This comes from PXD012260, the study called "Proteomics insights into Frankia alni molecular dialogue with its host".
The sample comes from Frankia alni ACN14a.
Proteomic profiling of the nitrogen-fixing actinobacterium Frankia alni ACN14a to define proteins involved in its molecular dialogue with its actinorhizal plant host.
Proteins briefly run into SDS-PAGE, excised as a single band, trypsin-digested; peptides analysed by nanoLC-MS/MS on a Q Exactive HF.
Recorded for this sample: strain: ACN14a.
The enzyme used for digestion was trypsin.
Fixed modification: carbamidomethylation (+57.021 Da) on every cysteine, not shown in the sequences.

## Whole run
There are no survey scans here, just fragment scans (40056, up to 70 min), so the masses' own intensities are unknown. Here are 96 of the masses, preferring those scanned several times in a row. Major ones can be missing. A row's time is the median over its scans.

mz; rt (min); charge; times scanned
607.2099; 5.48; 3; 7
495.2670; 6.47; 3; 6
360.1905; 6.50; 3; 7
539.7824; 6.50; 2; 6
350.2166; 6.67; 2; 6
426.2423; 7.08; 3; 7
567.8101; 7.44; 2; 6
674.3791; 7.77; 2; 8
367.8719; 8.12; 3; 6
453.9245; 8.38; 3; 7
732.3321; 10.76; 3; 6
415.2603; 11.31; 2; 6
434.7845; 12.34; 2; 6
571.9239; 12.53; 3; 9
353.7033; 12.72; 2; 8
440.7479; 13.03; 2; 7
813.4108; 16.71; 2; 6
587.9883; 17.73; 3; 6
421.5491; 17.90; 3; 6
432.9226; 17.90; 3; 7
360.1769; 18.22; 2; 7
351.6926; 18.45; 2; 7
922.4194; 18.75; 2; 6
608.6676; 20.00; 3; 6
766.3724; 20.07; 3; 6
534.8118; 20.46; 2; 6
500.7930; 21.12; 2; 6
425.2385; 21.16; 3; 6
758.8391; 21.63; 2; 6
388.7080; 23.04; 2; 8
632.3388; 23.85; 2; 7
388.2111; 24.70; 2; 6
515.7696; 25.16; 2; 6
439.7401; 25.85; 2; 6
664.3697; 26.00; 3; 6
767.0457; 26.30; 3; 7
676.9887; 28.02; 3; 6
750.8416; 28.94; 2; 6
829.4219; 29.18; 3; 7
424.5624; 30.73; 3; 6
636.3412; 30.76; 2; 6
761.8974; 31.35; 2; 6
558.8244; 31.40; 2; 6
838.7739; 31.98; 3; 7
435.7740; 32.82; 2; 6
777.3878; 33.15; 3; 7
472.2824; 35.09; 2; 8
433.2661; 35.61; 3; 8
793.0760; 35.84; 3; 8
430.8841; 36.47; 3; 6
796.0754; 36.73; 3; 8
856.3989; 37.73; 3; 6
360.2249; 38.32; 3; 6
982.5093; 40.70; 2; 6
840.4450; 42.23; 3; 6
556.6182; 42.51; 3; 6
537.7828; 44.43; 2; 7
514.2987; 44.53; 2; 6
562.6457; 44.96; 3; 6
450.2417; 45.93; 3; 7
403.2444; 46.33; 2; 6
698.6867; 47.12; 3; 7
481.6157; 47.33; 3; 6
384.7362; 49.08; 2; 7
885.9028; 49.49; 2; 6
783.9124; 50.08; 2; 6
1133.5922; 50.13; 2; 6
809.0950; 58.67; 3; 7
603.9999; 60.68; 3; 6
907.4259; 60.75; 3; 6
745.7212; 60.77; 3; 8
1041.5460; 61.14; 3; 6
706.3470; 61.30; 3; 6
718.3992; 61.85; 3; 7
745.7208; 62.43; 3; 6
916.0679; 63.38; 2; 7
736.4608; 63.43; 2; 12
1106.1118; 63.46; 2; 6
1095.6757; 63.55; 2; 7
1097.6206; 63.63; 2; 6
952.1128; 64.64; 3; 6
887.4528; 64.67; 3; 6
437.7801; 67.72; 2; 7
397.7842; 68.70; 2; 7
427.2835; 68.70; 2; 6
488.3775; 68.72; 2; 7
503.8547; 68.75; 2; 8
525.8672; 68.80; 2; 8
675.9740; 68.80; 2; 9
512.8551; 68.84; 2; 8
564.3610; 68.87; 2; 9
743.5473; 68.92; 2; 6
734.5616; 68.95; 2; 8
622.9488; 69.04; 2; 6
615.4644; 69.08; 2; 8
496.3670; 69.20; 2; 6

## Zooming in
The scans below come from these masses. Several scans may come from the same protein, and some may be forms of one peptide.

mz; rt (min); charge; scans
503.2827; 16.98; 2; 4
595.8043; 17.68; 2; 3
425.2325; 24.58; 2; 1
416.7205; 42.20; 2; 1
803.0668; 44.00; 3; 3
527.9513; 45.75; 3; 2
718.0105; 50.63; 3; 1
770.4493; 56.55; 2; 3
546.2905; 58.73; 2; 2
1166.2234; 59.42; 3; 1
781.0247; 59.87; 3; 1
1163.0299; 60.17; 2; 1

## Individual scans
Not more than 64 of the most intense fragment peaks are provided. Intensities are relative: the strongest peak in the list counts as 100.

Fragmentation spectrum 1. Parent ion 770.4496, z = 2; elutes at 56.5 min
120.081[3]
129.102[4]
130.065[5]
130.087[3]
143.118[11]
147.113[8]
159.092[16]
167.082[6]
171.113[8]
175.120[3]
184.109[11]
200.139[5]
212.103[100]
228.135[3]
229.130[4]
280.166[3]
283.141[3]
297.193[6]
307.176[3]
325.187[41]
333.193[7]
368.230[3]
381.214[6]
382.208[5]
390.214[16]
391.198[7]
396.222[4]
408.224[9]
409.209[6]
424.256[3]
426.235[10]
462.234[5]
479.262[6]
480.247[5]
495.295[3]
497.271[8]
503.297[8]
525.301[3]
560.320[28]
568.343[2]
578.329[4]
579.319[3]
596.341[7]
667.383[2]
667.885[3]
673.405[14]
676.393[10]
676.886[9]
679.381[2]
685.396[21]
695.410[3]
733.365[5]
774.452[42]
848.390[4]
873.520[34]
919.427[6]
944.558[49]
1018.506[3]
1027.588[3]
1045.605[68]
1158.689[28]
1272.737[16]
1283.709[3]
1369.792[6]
Annotation:
147.113  y1
333.193  y2
390.214  y3
503.297  y4
560.320  y5
673.405  y6
774.452  y7
873.520  y8
944.558  y9
1045.605  y10
1158.689  y11
1272.737  y12
1369.792  y13
685.396  y13^2
171.113  b2
382.208  b4
495.295  b5
596.341  b6
667.383  b7
129.102  y1-H2O
130.087  y1-NH3
1027.588  y10-H2O
676.393  y13-H2O^2
676.886  y13-NH3^2
578.329  b6-H2O
579.319  b6-NH3
143.118  a2
568.343  a6
184.109  internal PN-CO
200.139  internal NL-CO
212.103  internal PN
228.135  internal NL
283.141  internal APN
325.187  internal PNL
396.222  internal APNL
426.235  internal PNLT
497.271  internal PNLTA
159.092  imm W
Proposed sequence: VAPNLTAVTIGLGWK (confidence 0.99)

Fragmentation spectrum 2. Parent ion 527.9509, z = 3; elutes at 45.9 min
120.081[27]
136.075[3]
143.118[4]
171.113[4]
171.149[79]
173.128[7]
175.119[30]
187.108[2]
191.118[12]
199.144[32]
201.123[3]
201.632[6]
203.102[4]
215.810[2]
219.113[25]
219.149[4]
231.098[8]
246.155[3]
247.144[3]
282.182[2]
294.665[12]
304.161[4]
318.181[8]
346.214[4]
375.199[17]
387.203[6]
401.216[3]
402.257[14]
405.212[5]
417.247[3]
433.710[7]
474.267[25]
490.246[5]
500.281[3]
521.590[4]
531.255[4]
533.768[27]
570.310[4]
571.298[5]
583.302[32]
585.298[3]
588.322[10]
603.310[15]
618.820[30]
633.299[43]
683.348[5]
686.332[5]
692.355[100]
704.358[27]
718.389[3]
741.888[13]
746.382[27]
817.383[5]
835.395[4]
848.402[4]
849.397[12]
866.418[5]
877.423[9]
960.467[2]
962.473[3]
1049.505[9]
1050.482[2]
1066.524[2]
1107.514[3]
Annotation:
175.119  y1
402.257  y3
201.632  y3^2
588.322  y5
294.665  y5^2
866.418  y7
433.710  y7^2
1066.524  y9
533.768  y9^2
583.302  y10^2
618.820  y11^2
692.355  y12^2
741.888  y13^2
199.144  b2
346.214  b3
417.247  b4
570.310  y5-H2O
571.298  y5-NH3
848.402  y7-H2O
962.473  y8-NH3
1049.505  y9-NH3
683.348  y12-H2O^2
171.149  a2
143.118  internal AV-CO
171.113  internal AV
173.128  internal SI-CO
187.108  internal VS
191.118  internal FA-CO
201.123  internal SI
219.113  internal FA
219.149  internal VF-CO
247.144  internal VF
318.181  internal VFA
405.212  internal FAVS
120.081  imm F
136.075  imm Y
Proposed sequence: VVFAVSIYDADARR (confidence 0.99)
Apparently also in the isolation window: VRDFDLMTEVAER, 3+, precursor 527.60. Ions: y2 304.161, y3 375.199, y4 474.267, y5 603.310, b5 633.299, y6 704.358, b6 746.382, y7 835.395, b7 877.423, b9 1107.514

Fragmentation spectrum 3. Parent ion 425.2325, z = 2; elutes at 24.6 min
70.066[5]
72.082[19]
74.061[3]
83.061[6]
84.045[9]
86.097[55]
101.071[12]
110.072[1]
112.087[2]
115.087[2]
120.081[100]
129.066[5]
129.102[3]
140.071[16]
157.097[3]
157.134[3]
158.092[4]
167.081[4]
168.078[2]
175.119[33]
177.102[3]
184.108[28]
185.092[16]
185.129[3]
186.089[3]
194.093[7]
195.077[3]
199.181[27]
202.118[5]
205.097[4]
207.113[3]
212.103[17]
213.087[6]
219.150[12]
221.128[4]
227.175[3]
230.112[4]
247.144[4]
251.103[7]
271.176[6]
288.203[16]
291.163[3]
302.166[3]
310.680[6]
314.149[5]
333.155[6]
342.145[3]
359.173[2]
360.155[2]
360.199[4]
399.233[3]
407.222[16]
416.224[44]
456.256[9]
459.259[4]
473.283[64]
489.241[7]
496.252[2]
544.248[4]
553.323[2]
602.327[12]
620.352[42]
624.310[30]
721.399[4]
Annotation:
175.119  y1
288.203  y2
473.283  y4
620.352  y5
310.680  y5^2
721.399  y6
230.112  b2
158.092  y1-NH3
271.176  y2-NH3
399.233  y3-NH3
456.256  y4-NH3
302.166  y5-NH3^2
212.103  b2-H2O
213.087  b2-NH3
359.173  b3-H2O
360.155  b3-NH3
544.248  b5-H2O
101.071  a1
202.118  a2
416.224  precursor-H2O^2
177.102  internal FG-CO
186.089  internal GQ
205.097  internal FG
333.155  internal FGQ
74.061  imm T
84.045  imm Q-NH3
86.097  imm L/I
112.087  imm R-NH3
120.081  imm F
Proposed sequence: QTFGQIR (confidence 0.99)

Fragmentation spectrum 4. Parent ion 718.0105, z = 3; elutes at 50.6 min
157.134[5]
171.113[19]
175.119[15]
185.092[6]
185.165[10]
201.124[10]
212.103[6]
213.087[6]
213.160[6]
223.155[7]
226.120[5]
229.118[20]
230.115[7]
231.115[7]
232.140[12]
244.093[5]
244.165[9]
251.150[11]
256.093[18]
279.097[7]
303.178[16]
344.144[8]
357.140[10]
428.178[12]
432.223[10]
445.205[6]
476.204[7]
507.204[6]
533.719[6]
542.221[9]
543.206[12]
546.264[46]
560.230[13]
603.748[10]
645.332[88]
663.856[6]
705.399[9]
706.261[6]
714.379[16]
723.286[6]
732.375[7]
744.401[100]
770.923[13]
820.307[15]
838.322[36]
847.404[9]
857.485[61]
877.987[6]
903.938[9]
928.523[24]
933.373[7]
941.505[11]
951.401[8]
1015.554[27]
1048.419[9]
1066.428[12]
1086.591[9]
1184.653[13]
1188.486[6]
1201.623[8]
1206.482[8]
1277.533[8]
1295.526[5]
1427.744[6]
Annotation:
175.119  y1
232.140  y2
303.178  y3
432.223  y4
546.264  y5
645.332  y6
744.401  y7
857.485  y8
928.523  y9
1015.554  y10
1086.591  y11
1201.623  y12
230.115  b2
445.205  b5
560.230  b6
838.322  b8
951.401  b9
1066.428  b10
212.103  b2-H2O
213.087  b2-NH3
357.140  b4-NH3
428.178  b5-NH3
542.221  b6-H2O
543.206  b6-NH3
820.307  b8-H2O
1048.419  b10-H2O
1206.482  b12-H2O
1277.533  b13-H2O
185.165  internal IV-CO
201.124  internal DL-CO
213.160  internal IV
229.118  internal DL
244.093  internal NE
279.097  internal DY
344.144  internal DLD
Proposed sequence: QTSGADYDLDASAIVVNEAGR (confidence 0.99)

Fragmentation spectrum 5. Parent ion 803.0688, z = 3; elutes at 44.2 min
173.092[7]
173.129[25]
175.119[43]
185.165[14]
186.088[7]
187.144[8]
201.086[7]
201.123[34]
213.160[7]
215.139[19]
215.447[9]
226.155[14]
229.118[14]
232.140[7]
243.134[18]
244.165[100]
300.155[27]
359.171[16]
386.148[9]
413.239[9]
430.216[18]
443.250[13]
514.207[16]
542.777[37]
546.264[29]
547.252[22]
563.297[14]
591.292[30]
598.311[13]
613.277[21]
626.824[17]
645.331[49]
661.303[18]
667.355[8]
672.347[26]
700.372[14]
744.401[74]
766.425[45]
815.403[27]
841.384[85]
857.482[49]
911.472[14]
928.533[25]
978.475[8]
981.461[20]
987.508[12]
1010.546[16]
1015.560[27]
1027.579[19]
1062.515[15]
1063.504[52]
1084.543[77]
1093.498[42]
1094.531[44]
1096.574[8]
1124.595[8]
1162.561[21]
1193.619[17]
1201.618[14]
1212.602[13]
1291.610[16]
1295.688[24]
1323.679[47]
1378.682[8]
Relative to scan 4, this peptide measures about 255.17 Da heavier. Shared peaks include that scan's y2, y5, y6, y7, y8, y9, y10 and y12. Moved by the same mass: scan 4's b5 to 700.372 (b7 here), b6 to 815.403 (b8 here), b8 to 1093.498 (b10 here).
Annotation:
175.119  y1
232.140  y2
546.264  y5
645.331  y6
744.401  y7
857.482  y8
928.533  y9
1015.560  y10
1201.618  y12
700.372  b7
815.403  b8
978.475  b9
1093.498  b10
547.252  b10^2
661.303  b12^2
300.155  internal LDA
Proposed sequence: VRQTSGADYDLDASAIVVNEAGR (confidence 0.99)

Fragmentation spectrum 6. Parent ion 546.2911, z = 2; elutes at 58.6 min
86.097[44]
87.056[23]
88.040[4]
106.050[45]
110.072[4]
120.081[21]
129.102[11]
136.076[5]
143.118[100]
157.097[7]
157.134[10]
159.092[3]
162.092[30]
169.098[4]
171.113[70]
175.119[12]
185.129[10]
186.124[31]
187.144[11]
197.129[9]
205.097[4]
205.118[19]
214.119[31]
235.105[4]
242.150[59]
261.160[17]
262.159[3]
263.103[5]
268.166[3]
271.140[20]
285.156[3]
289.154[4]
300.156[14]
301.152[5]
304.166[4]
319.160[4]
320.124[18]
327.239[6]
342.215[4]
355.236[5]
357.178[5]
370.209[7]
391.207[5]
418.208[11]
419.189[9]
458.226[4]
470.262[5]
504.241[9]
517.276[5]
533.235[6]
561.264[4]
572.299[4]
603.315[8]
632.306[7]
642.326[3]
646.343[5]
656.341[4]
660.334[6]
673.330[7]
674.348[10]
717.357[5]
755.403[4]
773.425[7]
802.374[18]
Annotation:
106.050  y1
205.118  y2
319.160  y3
171.113  b2
242.150  b3
355.236  b4
470.262  b5
674.348  b7
773.425  b8
88.040  y1-H2O
301.152  y3-H2O
458.226  y5-NH3
656.341  b7-H2O
755.403  b8-H2O
143.118  a2
327.239  a4
129.102  internal GV-CO
157.097  internal GV
157.134  internal IA-CO
185.129  internal IA
186.124  internal VN-CO
205.097  internal FG
214.119  internal VN
263.103  internal DF
271.140  internal GVN
300.156  internal ALD
304.166  internal FGV
320.124  internal DFG
370.209  internal GVNV
418.208  internal FGVN
86.097  imm L/I
87.056  imm N
120.081  imm F
Proposed sequence: GIALDFGVNVS (confidence 0.99)

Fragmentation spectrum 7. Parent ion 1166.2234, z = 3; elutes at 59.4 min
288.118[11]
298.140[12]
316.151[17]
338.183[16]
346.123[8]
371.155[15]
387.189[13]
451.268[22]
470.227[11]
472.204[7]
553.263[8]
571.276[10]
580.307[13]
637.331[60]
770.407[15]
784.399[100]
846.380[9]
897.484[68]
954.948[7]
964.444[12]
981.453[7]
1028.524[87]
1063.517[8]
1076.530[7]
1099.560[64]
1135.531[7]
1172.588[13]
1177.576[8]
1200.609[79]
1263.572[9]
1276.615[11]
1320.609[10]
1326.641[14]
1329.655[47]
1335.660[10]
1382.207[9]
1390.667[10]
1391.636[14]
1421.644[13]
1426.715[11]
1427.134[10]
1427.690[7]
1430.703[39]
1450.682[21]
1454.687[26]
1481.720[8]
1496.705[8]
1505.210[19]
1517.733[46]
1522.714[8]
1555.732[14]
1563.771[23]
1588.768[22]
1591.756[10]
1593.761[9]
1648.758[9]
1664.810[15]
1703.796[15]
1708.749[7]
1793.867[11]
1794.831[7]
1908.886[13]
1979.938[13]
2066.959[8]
Annotation:
338.183  y2
451.268  y3
580.307  y4
637.331  y5
784.399  y6
897.484  y7
1028.524  y8
1099.560  y9
1200.609  y10
1329.655  y11
1430.703  y12
1517.733  y13
1588.768  y14
1703.796  y15
1276.615  y22^2
1390.667  y24^2
1454.687  y26^2
1505.210  y27^2
1555.732  y28^2
1648.758  y30^2
316.151  b3
387.189  b4
846.380  b9
1172.588  b12
1335.660  b13
1450.682  b14
1563.771  b15
1664.810  b16
1793.867  b17
1908.886  b18
954.948  b18^2
1979.938  b19
2066.959  b20
1496.705  y27-NH3^2
298.140  b3-H2O
470.227  b5-H2O
571.276  b6-H2O
981.453  b19-H2O^2
1421.644  b27-H2O^2
288.118  internal TDA
346.123  internal TED
Proposed sequence: VTDATTGAEVARYDLTEDASTETAMIFGELYR (confidence 0.99)

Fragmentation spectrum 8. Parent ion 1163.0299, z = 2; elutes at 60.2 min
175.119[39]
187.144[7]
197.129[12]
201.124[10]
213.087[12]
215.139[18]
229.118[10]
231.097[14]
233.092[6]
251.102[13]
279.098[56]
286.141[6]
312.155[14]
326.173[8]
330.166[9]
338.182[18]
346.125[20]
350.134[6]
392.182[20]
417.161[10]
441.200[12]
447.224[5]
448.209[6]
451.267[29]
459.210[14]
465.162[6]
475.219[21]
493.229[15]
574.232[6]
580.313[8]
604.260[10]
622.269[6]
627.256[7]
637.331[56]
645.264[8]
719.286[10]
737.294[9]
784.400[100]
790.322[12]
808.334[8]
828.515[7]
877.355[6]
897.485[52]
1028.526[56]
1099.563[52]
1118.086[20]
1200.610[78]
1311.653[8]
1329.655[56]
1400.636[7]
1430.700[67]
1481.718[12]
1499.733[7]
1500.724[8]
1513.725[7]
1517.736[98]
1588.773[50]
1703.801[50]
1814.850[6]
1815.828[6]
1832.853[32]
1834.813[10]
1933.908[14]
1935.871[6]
Relative to scan 7, this peptide measures about 1171.60 Da lighter. Shared peaks include that scan's y8, y9, y10, y11, y12, y13, y14 and y15. Shifted by that mass: scan 7's b17 to 622.269 (b5 here), b18 to 737.294 (b6 here), b19 to 808.334 (b7 here).
Annotation:
175.119  y1
338.182  y2
451.267  y3
580.313  y4
637.331  y5
784.400  y6
897.485  y7
1028.526  y8
1099.563  y9
1200.610  y10
1329.655  y11
1430.700  y12
1517.736  y13
1588.773  y14
1703.801  y15
1832.853  y16
279.098  b2
392.182  b3
493.229  b4
622.269  b5
737.294  b6
808.334  b7
1311.653  y11-H2O
1499.733  y13-H2O
1815.828  y16-NH3
475.219  b4-H2O
604.260  b5-H2O
719.286  b6-H2O
790.322  b7-H2O
877.355  b8-H2O
251.102  a2
187.144  internal LT-CO
197.129  internal LT-H2O
201.124  internal DL-CO
213.087  internal TE-H2O
215.139  internal LT
229.118  internal DL
231.097  internal TE
312.155  internal DLT-H2O
330.166  internal DLT
346.125  internal TED
417.161  internal TEDA
447.224  internal IFGE
459.210  internal DLTE
1500.724  y13-H2O iso1
Proposed sequence: YDLTEDASTETAMIFGELYR (confidence 0.99)

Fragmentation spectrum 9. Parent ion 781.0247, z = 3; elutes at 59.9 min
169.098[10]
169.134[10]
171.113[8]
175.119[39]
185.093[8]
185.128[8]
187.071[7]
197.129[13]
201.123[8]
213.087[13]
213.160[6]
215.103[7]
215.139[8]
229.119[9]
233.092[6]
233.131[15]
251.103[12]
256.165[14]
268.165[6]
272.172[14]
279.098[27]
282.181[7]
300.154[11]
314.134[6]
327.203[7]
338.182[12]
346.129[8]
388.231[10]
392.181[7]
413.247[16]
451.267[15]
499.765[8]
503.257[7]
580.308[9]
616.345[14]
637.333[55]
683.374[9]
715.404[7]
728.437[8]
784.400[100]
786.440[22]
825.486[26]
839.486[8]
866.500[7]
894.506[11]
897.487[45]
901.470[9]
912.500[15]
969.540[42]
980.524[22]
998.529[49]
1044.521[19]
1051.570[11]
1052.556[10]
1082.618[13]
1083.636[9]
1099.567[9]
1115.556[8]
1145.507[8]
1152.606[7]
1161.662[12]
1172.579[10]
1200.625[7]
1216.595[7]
Compared with scan 8, this peptide measures about 16.01 Da heavier. The peaks in common include scan 8's b3, y1, y2, y3, y4, y5, y6 and y7. Shifted by that mass: scan 8's y8 to 1044.521, y9 to 1115.556, y10 to 1216.595.
Annotation:
175.119  y1
338.182  y2
451.267  y3
580.308  y4
637.333  y5
784.400  y6
897.487  y7
1044.521  y8
1115.556  y9
1216.595  y10
279.098  b2
392.181  b3
980.524  y8-CH4SO
1152.606  y10-CH4SO
251.103  a2
300.154  internal GEL
Proposed sequence: YDLTEDASTETAM(+15.99)IFGELYR (confidence 0.99)
Apparently also in the isolation window: AALAAADVVVDFTTPDAVLDNVR, 3+, precursor 781.75. Ions: b3 256.165, b4 327.203, y3 388.231, y4 503.257, y5 616.345, b8 683.374, y8 901.470, y9 998.529, y11 1200.625

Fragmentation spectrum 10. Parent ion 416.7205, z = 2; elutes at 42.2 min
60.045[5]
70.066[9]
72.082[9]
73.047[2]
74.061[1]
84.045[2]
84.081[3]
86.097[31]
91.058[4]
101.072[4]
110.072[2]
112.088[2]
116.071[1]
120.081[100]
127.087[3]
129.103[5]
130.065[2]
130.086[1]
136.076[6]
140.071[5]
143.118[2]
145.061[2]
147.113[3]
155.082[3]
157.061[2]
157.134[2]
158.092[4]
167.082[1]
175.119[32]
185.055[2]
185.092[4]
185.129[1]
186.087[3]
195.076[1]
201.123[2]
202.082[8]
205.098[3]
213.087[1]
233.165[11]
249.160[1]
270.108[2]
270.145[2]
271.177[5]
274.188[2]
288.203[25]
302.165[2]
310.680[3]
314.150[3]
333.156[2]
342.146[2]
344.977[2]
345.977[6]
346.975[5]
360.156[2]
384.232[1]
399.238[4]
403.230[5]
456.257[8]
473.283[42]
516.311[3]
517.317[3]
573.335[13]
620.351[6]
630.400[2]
Compared with scan 3, this peptide measures about 17.02 Da lighter. Shared peaks include scan 3's y1, y2, y4, y5 and y5^2. Moved by the same mass: that scan's b2 to 213.087.
Annotation:
175.119  y1
288.203  y2
473.283  y4
620.351  y5
310.680  y5^2
213.087  b2
360.156  b3
158.092  y1-NH3
271.177  y2-NH3
399.238  y3-NH3
456.257  y4-NH3
302.165  y5-NH3^2
195.076  b2-H2O
342.146  b3-H2O
84.045  a1
185.092  a2
186.087  internal GQ
205.098  internal FG
333.156  internal FGQ
74.061  imm T
86.097  imm L/I
101.072  imm Q
112.088  imm R-NH3
120.081  imm F
Proposed sequence: (-17.03)-QTFGQIR (confidence 0.90)

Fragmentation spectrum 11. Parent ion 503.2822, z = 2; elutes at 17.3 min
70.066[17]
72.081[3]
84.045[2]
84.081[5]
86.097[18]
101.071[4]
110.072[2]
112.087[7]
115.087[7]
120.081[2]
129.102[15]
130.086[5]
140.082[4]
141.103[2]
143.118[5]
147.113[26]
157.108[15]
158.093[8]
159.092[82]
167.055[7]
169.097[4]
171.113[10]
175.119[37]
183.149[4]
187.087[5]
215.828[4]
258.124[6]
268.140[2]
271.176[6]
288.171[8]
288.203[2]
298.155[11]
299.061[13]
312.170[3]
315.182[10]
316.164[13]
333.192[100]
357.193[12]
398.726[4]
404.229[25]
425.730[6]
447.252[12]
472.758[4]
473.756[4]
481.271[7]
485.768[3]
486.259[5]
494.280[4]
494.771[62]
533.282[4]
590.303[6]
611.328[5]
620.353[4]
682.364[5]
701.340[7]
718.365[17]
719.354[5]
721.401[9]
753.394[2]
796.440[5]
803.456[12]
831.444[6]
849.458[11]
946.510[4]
Compared with scan 3, the neutral mass is about 156.10 Da heavier. Shared peaks include scan 3's y1, y2, y5 and y6.
Annotation:
175.119  y1
288.203  y2
620.353  y5
721.401  y6
849.458  y7
533.282  b4
590.303  b5
718.365  b6
831.444  b7
157.108  y1-H2O
158.093  y1-NH3
271.176  y2-NH3
268.140  b2-NH3
701.340  b6-NH3
803.456  a7
494.280  precursor-H2O^2
494.771  precursor-NH3^2
84.045  imm Q-NH3
86.097  imm L/I
101.071  imm Q
112.087  imm R-NH3
120.081  imm F
Proposed sequence: RQTFGQIR (confidence 0.99)

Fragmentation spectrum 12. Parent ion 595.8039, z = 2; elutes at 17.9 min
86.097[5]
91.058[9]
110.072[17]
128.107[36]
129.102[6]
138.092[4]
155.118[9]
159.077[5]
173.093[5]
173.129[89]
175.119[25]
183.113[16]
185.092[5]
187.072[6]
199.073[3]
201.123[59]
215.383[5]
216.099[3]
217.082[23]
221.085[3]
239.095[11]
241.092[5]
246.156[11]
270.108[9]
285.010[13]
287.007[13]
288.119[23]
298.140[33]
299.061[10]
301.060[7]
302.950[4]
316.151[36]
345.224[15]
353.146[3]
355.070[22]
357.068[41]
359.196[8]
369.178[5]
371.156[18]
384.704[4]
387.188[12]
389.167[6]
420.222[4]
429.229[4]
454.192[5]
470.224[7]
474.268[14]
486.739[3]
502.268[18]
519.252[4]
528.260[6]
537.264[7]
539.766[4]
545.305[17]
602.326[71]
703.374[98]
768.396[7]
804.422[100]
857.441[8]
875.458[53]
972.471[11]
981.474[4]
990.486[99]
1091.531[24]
Annotation:
175.119  y1
246.156  y2
345.224  y3
474.268  y4
545.305  y5
602.326  y6
703.374  y7
804.422  y8
875.458  y9
990.486  y10
1091.531  y11
201.123  b2
316.151  b3
387.188  b4
857.441  y9-H2O
429.229  y9-H2O^2
972.471  y10-H2O
486.739  y10-H2O^2
537.264  y11-H2O^2
183.113  b2-H2O
298.140  b3-H2O
369.178  b4-H2O
470.224  b5-H2O
173.129  a2
159.077  internal TG
173.093  internal AT
187.072  internal DA
199.073  internal TD-H2O
217.082  internal TD
270.108  internal TDA-H2O
288.119  internal TDA
389.167  internal TDAT
Proposed sequence: VTDATTGAEVAR (confidence 0.99)

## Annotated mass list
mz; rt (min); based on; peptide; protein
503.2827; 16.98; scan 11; RQTFGQIR; Tellurium resistance protein (Q0RFN7)
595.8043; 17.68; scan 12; VTDATTGAEVAR; Tellurium resistance protein (Q0RFN7)
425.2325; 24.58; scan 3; QTFGQIR; Tellurium resistance protein (Q0RFN7)
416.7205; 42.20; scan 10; (-17.03)-QTFGQIR; Tellurium resistance protein (Q0RFN7)
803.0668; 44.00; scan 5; VRQTSGADYDLDASAIVVNEAGR; Tellurium resistance protein (Q0RFN7)
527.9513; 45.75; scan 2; VVFAVSIYDADARR; Tellurium resistance protein (Q0RFN7)
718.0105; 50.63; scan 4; QTSGADYDLDASAIVVNEAGR; Tellurium resistance protein (Q0RFN7)
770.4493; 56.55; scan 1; VAPNLTAVTIGLGWK; Tellurium resistance protein (Q0RFN7)
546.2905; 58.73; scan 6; GIALDFGVNVS; Tellurium resistance protein (Q0RFN7)
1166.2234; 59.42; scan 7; VTDATTGAEVARYDLTEDASTETAMIFGELYR; Tellurium resistance protein (Q0RFN7)
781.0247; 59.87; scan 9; YDLTEDASTETAM(+15.99)IFGELYR; Tellurium resistance protein (Q0RFN7)
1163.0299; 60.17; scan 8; YDLTEDASTETAMIFGELYR; Tellurium resistance protein (Q0RFN7)

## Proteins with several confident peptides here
- Scans 1, 2, 3, 4, 5, 6, 7, 8, 9, 10, 11 and 12: 10 peptides of Tellurium resistance protein (FRAAL5064, Q0RFN7). These scans cover residues 20-57, 109-129, 135-166 and 186-196 of its 196 residues.